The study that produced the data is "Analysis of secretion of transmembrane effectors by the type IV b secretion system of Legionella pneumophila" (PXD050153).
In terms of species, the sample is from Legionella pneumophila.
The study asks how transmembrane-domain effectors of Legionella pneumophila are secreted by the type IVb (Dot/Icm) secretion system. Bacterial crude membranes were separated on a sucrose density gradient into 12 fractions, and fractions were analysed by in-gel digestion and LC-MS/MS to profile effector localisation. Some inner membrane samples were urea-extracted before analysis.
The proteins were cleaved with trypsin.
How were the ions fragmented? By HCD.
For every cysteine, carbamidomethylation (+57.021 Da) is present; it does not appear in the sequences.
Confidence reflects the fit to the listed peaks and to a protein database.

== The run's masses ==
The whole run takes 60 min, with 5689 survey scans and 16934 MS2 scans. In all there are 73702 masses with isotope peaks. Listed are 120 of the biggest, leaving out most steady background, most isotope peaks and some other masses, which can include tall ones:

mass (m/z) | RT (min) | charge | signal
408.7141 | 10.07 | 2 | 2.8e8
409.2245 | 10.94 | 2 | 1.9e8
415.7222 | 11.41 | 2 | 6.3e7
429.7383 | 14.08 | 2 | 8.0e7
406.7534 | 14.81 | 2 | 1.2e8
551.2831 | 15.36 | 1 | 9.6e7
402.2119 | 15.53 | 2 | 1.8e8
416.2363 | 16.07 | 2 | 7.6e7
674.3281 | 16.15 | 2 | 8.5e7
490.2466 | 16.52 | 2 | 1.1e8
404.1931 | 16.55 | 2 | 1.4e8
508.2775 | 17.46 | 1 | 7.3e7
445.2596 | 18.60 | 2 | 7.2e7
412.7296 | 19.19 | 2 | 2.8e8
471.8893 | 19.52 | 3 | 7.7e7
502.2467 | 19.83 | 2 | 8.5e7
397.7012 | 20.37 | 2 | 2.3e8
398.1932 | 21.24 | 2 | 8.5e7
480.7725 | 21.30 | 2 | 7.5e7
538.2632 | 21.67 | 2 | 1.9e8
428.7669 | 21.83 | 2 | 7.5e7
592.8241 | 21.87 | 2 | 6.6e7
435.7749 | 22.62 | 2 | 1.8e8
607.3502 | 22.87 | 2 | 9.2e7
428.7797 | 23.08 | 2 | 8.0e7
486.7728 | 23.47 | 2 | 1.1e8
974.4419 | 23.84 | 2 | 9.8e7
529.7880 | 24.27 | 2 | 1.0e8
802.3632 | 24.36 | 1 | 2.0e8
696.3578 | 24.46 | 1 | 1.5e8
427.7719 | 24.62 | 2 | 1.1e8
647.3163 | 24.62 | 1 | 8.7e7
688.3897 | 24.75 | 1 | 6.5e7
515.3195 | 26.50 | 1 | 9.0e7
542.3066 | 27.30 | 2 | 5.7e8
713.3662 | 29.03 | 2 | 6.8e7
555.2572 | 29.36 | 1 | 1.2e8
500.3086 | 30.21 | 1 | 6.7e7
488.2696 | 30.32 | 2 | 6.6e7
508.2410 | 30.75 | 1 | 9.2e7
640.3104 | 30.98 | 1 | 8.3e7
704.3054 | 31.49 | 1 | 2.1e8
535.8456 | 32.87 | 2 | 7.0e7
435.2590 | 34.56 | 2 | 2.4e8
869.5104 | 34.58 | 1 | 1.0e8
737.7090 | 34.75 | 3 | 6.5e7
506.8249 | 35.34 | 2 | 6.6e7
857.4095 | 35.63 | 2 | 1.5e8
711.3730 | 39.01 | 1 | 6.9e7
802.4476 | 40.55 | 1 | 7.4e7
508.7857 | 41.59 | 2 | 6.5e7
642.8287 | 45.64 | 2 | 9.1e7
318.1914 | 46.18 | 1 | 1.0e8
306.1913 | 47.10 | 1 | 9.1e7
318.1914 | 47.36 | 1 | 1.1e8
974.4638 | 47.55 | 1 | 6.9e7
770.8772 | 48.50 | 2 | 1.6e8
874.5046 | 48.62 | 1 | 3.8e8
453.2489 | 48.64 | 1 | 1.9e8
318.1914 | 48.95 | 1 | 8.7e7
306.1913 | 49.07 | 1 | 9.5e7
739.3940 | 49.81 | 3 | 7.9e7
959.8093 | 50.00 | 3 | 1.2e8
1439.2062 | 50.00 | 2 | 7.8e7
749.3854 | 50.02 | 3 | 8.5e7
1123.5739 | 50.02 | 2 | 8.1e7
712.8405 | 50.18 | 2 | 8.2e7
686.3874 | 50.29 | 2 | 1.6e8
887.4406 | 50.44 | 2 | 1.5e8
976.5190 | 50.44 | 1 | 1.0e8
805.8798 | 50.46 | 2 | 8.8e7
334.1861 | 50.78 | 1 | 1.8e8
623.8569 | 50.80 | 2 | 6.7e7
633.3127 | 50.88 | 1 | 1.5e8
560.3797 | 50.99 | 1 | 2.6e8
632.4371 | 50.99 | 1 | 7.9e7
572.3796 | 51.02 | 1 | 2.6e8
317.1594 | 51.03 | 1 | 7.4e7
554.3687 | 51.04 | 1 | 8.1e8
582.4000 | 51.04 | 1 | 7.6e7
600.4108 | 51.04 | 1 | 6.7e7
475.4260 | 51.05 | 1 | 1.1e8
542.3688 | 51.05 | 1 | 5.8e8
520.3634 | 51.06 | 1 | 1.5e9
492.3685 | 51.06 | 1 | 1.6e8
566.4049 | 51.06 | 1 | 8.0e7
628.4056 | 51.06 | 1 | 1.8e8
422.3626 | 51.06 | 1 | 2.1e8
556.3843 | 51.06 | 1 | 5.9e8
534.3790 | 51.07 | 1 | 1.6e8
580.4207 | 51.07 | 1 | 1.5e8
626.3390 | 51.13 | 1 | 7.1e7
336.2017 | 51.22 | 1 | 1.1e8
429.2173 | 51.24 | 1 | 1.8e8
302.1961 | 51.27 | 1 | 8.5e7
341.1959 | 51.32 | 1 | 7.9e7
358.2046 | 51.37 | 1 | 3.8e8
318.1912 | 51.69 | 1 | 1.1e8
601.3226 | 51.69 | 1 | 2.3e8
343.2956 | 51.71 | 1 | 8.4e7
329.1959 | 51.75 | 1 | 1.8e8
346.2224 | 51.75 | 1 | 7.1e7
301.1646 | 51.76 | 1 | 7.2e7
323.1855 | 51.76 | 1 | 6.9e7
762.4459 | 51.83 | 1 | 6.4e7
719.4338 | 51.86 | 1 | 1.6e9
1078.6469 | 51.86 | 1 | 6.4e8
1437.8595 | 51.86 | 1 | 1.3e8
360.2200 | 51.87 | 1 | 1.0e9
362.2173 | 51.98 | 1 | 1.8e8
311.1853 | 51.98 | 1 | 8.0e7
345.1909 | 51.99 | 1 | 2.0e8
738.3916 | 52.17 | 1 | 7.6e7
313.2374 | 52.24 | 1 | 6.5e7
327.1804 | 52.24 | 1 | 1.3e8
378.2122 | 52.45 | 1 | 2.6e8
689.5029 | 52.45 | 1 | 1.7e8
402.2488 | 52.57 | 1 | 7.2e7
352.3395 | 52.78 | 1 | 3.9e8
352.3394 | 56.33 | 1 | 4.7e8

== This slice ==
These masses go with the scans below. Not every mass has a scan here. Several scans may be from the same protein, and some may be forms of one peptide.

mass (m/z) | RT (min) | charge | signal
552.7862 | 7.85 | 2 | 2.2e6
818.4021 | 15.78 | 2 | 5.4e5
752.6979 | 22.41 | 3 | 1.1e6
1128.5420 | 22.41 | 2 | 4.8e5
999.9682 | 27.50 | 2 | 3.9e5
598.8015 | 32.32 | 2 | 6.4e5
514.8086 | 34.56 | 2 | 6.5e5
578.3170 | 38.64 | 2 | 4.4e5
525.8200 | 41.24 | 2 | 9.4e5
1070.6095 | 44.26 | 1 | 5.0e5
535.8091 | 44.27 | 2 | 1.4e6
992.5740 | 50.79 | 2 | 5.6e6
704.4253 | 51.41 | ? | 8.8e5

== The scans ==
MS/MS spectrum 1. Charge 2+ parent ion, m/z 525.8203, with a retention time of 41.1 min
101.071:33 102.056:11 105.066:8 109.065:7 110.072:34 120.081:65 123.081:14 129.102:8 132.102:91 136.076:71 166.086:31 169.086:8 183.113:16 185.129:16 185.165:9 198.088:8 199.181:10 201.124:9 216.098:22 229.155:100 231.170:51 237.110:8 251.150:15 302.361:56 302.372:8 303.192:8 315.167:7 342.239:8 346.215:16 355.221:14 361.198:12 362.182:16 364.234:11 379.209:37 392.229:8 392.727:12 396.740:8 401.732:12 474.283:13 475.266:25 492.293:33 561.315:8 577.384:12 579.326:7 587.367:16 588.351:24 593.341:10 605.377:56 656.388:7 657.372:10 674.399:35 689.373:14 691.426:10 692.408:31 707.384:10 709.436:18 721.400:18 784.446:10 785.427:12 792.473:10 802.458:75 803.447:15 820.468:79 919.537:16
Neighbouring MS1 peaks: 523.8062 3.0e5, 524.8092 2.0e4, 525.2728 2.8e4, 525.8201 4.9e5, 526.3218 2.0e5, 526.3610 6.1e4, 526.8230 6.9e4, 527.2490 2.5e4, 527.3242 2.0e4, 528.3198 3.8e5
Candidate peptides:
1. QLHLLSQVL, probability 99%
Source protein: Protein BatD (JBJ86_04035, A0AAN5PF87)
Identified fragments: 101.07 a1 | 110.07 Imm-H | 132.10 y1 | 183.11 internal LS-18 | 198.09 internal SQ-18 | 201.12 internal LS | 216.10 internal SQ | 231.17 y2 | 251.15 internal LH | 303.19 b5(2+) | 315.17 internal SQV | 361.20 b3-18 | 362.18 b3-17 | 364.23 internal LHL | 379.21 b3 | 401.73 b7-18(2+) | 474.28 b4-18 | 475.27 b4-17 | 492.29 b4 | 577.38 a5 | 587.37 b5-18 | 588.35 b5-17 | 605.38 b5 | 674.40 b6-18 | 692.41 b6 | 792.47 a7 | 802.46 b7-18 | 803.45 b7-17 | 820.47 b7 | 919.54 b8

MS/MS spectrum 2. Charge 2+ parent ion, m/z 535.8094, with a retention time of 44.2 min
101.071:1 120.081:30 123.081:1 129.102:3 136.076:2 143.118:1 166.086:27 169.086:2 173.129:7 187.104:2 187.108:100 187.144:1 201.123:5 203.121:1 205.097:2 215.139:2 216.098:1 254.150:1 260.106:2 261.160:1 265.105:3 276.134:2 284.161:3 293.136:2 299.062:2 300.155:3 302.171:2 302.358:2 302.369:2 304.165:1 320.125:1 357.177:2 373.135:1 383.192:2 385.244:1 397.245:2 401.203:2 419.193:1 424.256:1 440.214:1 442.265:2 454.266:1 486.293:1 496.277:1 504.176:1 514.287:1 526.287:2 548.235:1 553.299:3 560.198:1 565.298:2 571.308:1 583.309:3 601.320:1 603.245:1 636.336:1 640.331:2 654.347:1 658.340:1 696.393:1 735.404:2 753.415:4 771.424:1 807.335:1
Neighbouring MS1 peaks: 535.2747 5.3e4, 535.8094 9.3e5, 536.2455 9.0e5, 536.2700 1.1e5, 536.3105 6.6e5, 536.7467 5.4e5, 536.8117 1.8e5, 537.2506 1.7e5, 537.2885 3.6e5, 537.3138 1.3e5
Candidate peptides:
1. TVTLEGIGIPA, probability 99%
Source protein: Protein BatD (JBJ86_04035, A0AAN5PF87)
Identified fragments: 173.13 a2 | 187.11 y2 | 187.14 internal TL-28 | 201.12 b2 | 215.14 internal TL | 284.16 b3-18 | 300.16 internal LEG | 302.17 b3 | 357.18 internal EGIG | 397.25 b4-18 | 401.20 internal TLEG | 526.29 b5-18 | 583.31 b6-18 | 601.32 b6 | 696.39 b7-18 | 753.42 b8-18 | 771.42 b8

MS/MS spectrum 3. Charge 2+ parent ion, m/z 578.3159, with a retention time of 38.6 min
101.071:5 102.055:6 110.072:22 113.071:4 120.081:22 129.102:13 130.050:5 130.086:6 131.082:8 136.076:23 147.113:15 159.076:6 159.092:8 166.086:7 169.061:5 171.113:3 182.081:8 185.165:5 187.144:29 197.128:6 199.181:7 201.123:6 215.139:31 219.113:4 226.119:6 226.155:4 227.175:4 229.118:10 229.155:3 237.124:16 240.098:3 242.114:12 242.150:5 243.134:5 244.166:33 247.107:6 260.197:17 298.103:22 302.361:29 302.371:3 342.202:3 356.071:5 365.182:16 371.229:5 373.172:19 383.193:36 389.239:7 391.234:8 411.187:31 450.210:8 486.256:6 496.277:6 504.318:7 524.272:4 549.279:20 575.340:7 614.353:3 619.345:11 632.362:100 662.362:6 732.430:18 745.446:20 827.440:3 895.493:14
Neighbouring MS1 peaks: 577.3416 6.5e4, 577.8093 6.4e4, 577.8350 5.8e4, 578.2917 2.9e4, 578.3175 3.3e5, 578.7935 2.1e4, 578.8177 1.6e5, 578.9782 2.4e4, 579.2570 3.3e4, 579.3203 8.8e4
Candidate peptides:
1. [Gln->pyro-Glu]-QGELIGSVEIK, probability 99%
Source protein: Protein BatD (JBJ86_04035, A0AAN5PF87)
Identified fragments: 101.07 Imm-Q | 102.06 Imm-E | 129.10 y1-18 | 130.09 y1-17 | 147.11 y1 | 169.06 b2 | 260.20 y2 | 298.10 b3 | 342.20 internal VEI | 371.23 y3-18 | 373.17 internal GSVE | 383.19 a4 | 389.24 y3 | 411.19 b4 | 496.28 a5 | 524.27 b5 | 575.34 y5 | 614.35 y6-18 | 632.36 y6 | 745.45 y7

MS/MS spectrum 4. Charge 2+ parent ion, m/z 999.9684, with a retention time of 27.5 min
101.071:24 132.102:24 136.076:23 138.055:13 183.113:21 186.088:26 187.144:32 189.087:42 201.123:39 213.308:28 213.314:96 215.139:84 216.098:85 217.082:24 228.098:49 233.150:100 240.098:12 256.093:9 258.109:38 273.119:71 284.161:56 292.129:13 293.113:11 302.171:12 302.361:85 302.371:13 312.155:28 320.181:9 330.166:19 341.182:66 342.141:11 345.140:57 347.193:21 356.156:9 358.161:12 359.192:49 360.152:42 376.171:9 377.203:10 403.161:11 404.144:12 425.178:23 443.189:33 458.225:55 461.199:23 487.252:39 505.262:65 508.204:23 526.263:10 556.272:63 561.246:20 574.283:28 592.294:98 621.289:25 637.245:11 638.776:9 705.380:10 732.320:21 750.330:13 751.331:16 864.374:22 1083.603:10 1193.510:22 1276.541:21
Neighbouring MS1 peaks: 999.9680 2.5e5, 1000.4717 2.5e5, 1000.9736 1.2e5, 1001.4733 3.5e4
Candidate peptides:
1. LSEQYENSNQTLSQGSTL, probability 99%
Source protein: Protein BatD (JBJ86_04035, A0AAN5PF87)
Identified fragments: 101.07 Imm-Q | 132.10 y1 | 136.08 Imm-Y | 183.11 b2-18 | 186.09 internal QG | 189.09 internal ST | 201.12 b2 | 215.14 y2-18 | 216.10 internal SQ | 217.08 internal SE | 233.15 y2 | 240.10 internal EQ-18 | 258.11 internal EQ | 273.12 internal SQG | 292.13 internal QY | 293.11 internal YE | 302.17 a3 | 312.16 b3-18 | 320.18 y3 | 330.17 b3 | 345.14 internal SEQ | 359.19 y4-18 | 360.15 internal SQGS | 377.20 y4 | 458.23 b4 | 487.25 y5-18 | 505.26 y5 | 508.20 internal SEQY | 574.28 y6-18 | 592.29 y6 | 621.29 b5 | 705.38 y7 | 732.32 b6-18 | 750.33 b6 | 864.37 b7 | 1193.51 b10 | 1276.54 b11-18

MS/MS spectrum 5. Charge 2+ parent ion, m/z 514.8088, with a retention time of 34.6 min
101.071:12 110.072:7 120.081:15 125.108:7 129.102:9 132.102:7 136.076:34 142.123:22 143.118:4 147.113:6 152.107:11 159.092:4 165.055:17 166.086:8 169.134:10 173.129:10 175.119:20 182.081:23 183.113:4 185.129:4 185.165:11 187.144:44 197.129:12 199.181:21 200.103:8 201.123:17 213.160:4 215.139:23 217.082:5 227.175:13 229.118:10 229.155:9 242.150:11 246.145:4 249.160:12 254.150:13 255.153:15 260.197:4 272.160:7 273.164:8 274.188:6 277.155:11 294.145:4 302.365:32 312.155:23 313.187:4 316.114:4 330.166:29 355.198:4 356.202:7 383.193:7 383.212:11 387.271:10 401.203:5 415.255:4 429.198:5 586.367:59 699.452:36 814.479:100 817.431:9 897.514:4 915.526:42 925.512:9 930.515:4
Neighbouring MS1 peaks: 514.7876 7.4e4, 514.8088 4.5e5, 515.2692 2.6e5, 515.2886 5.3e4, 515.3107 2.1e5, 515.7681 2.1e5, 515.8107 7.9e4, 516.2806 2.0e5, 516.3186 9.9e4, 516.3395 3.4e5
Candidate peptides:
1. LTDLAQLVR, probability 99%
Source protein: Protein BatD (JBJ86_04035, A0AAN5PF87)
Identified fragments: 101.07 Imm-Q | 175.12 y1 | 185.13 internal LA | 185.17 internal LV-28 | 187.14 a2 | 197.13 b2-18 | 200.10 internal AQ | 201.12 internal DL-28 | 213.16 internal LV | 215.14 b2 | 217.08 internal TD | 229.12 internal DL | 242.15 internal QL | 274.19 y2 | 312.16 b3-18 | 313.19 internal LAQ | 330.17 b3 | 387.27 y3 | 401.20 internal TDLA | 586.37 y5 | 699.45 y6 | 814.48 y7 | 897.51 y8-18 | 915.53 y8

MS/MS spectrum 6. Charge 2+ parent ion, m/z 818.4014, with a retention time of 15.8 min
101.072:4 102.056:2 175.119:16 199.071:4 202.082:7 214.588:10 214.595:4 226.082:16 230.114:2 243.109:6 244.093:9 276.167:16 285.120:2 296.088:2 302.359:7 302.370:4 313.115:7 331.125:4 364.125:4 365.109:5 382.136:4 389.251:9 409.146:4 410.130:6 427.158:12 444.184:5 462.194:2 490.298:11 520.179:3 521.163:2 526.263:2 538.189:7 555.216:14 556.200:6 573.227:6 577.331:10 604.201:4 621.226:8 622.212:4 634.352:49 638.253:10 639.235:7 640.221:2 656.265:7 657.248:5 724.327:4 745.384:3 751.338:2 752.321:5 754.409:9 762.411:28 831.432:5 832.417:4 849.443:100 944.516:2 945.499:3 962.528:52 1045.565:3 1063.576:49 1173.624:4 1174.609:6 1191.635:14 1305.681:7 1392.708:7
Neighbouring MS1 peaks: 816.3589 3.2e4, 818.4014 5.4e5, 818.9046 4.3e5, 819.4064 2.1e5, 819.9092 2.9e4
Candidate peptides:
1. ENSNQTLSQGSTLTR, probability 99%
Source protein: Protein BatD (JBJ86_04035, A0AAN5PF87)
Identified fragments: 101.07 Imm-Q | 102.06 a1 | 175.12 y1 | 202.08 internal NS | 226.08 b2-18 | 230.11 internal QT | 243.11 internal NQ | 244.09 b2 | 276.17 y2 | 313.12 b3-18 | 331.13 b3 | 389.25 y3 | 427.16 b4-18 | 444.18 internal NSNQ | 490.30 y4 | 555.22 b5-18 | 556.20 b5-17 | 573.23 b5 | 577.33 y5 | 634.35 y6 | 656.27 b6-18 | 657.25 b6-17 | 745.38 y7-17 | 762.41 y7 | 831.43 y8-18 | 832.42 y8-17 | 849.44 y8 | 944.52 y9-18 | 945.50 y9-17 | 962.53 y9 | 1045.57 y10-18 | 1063.58 y10 | 1173.62 y11-18 | 1174.61 y11-17 | 1191.64 y11 | 1305.68 y12 | 1392.71 y13

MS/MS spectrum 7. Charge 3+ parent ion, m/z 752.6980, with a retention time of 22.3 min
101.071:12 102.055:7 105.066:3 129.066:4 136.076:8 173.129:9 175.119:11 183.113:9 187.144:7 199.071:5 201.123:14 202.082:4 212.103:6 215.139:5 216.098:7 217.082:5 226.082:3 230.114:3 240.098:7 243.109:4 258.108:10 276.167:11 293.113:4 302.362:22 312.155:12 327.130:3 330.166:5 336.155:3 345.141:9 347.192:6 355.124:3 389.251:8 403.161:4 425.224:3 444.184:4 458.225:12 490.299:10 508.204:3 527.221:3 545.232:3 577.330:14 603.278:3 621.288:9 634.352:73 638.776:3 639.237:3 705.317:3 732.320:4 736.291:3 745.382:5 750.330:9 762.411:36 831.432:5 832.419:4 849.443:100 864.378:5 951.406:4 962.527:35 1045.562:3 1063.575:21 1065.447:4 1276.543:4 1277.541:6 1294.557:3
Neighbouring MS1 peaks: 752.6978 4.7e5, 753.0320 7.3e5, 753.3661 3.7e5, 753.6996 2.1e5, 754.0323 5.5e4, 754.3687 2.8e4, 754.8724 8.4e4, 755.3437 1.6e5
Relative to scan 4, the neutral mass is about 257.15 Da heavier. Shared peaks include scan 4's b2, b3, b4, b5, b6 and b7. Moved by the same mass: that scan's y1 to 389.25 (y3 here), y2 to 490.30 (y4 here), y3 to 577.33 (y5 here), y4 to 634.35 (y6 here), y5 to 762.41 (y7 here).
Candidate peptides:
1. LSEQYENSNQTLSQGSTLTR, probability 99%
Source protein: Protein BatD (JBJ86_04035, A0AAN5PF87)
Identified fragments: 101.07 Imm-Q | 102.06 Imm-E | 136.08 Imm-Y | 173.13 a2 | 175.12 y1 | 183.11 b2-18 | 187.14 internal TL-28 | 199.07 internal SE-18 | 201.12 b2 | 202.08 internal NS | 212.10 internal QT-18 | 215.14 internal TL | 216.10 internal SQ | 217.08 internal SE | 230.11 internal QT | 240.10 internal EQ-18 | 243.11 internal NQ | 258.11 internal EQ | 276.17 y2 | 293.11 internal YE | 312.16 b3-18 | 327.13 internal SEQ-18 | 330.17 b3 | 345.14 internal SEQ | 389.25 y3 | 425.22 y8(2+) | 444.18 internal NSNQ | 458.23 b4 | 490.30 y4 | 508.20 internal SEQY | 577.33 y5 | 603.28 b5-18 | 621.29 b5 | 634.35 y6 | 732.32 b6-18 | 745.38 y7-17 | 750.33 b6 | 762.41 y7 | 831.43 y8-18 | 832.42 y8-17 | 849.44 y8 | 864.38 b7 | 951.41 b8 | 962.53 y9 | 1045.56 y10-18 | 1063.58 y10 | 1065.45 b9 | 1276.54 b11-18 | 1277.54 b11-18 iso1 | 1294.56 b11

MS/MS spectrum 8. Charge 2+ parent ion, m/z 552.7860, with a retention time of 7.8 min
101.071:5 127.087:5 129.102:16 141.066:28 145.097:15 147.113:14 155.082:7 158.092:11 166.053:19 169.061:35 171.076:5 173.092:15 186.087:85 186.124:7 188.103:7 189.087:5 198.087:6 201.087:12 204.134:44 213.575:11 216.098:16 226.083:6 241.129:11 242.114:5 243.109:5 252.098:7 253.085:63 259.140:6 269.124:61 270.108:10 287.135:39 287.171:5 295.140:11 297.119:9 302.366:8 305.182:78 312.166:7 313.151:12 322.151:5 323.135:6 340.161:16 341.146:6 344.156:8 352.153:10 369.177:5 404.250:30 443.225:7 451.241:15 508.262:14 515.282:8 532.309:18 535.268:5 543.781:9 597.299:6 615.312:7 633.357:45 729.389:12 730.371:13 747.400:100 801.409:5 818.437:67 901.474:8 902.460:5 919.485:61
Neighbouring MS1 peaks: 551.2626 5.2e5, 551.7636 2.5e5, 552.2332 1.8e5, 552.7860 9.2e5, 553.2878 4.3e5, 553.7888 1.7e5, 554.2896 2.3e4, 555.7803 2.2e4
Candidate peptides:
1. ANTANTQVTGK, probability 99%
Source protein: Protein BatD (JBJ86_04035, A0AAN5PF87)
Identified fragments: 101.07 Imm-Q | 129.10 y1-18 | 145.10 internal TA-28 | 147.11 y1 | 155.08 internal TA-18 | 158.09 a2 | 169.06 b2-17 | 173.09 internal TA | 186.09 b2 | 186.12 y2-18 | 188.10 internal NT-28 | 198.09 internal NT-18 | 204.13 y2 | 216.10 internal NT | 259.14 a3 | 269.12 b3-18 | 270.11 b3-17 | 287.14 b3 | 287.17 y3-18 | 305.18 y3 | 340.16 b4-18 | 341.15 b4-17 | 344.16 internal NTQ | 404.25 y4 | 443.23 internal NTQV | 451.24 y9-18(2+) | 508.26 y10-18(2+) | 515.28 y5-17 | 532.31 y5 | 543.78 precursor-18(2+) | 633.36 y6 | 729.39 y7-18 | 730.37 y7-17 | 747.40 y7 | 801.41 y8-17 | 818.44 y8 | 901.47 y9-18 | 902.46 y9-17 | 919.49 y9

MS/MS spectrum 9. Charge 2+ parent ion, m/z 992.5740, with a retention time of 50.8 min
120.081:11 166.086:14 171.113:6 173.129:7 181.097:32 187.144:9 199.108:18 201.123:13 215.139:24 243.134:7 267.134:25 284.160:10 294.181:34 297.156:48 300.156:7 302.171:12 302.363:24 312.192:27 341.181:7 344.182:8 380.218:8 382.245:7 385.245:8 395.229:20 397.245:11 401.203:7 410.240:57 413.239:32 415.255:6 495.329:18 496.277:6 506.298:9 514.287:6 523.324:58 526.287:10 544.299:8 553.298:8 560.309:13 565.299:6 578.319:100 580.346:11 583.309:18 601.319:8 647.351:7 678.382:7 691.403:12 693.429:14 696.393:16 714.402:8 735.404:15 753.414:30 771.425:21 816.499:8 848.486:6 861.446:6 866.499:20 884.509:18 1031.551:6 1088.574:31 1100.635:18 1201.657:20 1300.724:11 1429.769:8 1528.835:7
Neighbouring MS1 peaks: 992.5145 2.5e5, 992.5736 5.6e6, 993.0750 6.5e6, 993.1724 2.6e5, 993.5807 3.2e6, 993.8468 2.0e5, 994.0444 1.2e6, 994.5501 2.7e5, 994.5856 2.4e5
Compared with scan 2, the neutral mass is about 913.53 Da heavier. Recurring here: that scan's b2, b3, b6 and b8. Moved by the same mass: that scan's y2 to 1100.64 (y10 here).
Candidate peptides:
1. TVTLEGIGIPAQLLPTLTF, probability 99%
Source protein: Protein BatD (JBJ86_04035, A0AAN5PF87)
Identified fragments: 120.08 Imm-F | 166.09 y1 | 173.13 a2 | 201.12 b2 | 267.13 y2 | 284.16 b3-18 | 294.18 internal LPT-18 | 297.16 internal PAQ | 300.16 internal LEG | 302.17 b3 | 312.19 internal LPT | 344.18 internal TLE | 380.22 y3 | 397.25 b4-18 | 401.20 internal TLEG | 410.24 internal IPAQ | 413.24 internal LEGI | 415.26 b4 | 523.32 internal PAQLL | 526.29 b5-18 | 544.30 b5 | 560.31 y5-18 | 578.32 y5 | 583.31 b6-18 | 601.32 b6 | 691.40 y6 | 696.39 b7-18 | 714.40 b7 | 753.41 b8-18 | 771.43 b8 | 866.50 b9-18 | 884.51 b9 | 1100.64 y10

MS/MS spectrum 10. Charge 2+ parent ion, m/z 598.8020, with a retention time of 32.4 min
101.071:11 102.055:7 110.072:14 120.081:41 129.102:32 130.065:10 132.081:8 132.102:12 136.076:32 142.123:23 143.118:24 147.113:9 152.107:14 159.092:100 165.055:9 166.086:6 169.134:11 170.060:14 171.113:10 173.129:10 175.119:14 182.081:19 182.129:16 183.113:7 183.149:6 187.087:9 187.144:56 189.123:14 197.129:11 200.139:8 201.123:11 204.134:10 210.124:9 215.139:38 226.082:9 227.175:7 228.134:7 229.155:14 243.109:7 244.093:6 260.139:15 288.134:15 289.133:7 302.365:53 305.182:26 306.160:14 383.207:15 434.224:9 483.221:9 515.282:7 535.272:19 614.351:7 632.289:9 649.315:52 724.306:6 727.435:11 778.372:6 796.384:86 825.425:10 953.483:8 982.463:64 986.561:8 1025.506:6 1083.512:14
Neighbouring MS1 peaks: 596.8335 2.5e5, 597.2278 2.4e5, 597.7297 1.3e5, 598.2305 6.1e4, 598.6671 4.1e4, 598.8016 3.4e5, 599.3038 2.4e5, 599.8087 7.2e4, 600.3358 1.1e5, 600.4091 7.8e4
Candidate peptides:
1. LTWFNTETGK, probability 99%
Source protein: Protein BatD (JBJ86_04035, A0AAN5PF87)
Identified fragments: 102.06 Imm-E | 120.08 Imm-F | 129.10 y1-18 | 147.11 y1 | 159.09 Imm-W | 187.14 a2 | 197.13 b2-18 | 204.13 y2 | 215.14 b2 | 260.14 internal TW-28 | 288.13 internal TW | 305.18 y3 | 383.21 b3-18 | 434.22 y4 | 483.22 y8-17(2+) | 535.27 y5 | 632.29 y6-17 | 649.32 y6 | 778.37 y7-18 | 796.38 y7 | 982.46 y8 | 1083.51 y9

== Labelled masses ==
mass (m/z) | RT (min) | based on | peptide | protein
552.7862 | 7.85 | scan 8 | ANTANTQVTGK | Protein BatD (A0AAN5PF87)
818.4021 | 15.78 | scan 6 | ENSNQTLSQGSTLTR | Protein BatD (A0AAN5PF87)
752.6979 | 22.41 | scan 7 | LSEQYENSNQTLSQGSTLTR | Protein BatD (A0AAN5PF87)
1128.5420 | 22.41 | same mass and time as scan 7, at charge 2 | LSEQYENSNQTLSQGSTLTR | Protein BatD (A0AAN5PF87)
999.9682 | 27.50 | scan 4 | LSEQYENSNQTLSQGSTL | Protein BatD (A0AAN5PF87)
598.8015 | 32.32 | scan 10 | LTWFNTETGK | Protein BatD (A0AAN5PF87)
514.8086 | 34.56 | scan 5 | LTDLAQLVR | Protein BatD (A0AAN5PF87)
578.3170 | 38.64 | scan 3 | [Gln->pyro-Glu]-QGELIGSVEIK | Protein BatD (A0AAN5PF87)
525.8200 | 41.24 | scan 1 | QLHLLSQVL | Protein BatD (A0AAN5PF87)
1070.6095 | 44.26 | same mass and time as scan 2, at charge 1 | TVTLEGIGIPA | Protein BatD (A0AAN5PF87)
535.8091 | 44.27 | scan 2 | TVTLEGIGIPA | Protein BatD (A0AAN5PF87)
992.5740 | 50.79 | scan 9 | TVTLEGIGIPAQLLPTLTF | Protein BatD (A0AAN5PF87)
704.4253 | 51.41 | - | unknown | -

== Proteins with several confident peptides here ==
- Scans 1, 2, 3, 4, 5, 6, 7, 8, 9 and 10: 10 peptides of Protein BatD (JBJ86_04035, A0AAN5PF87). These scans cover residues 266-304, 325-335, 353-362, 383-393, 488-496 and 503-511 of its 552 residues.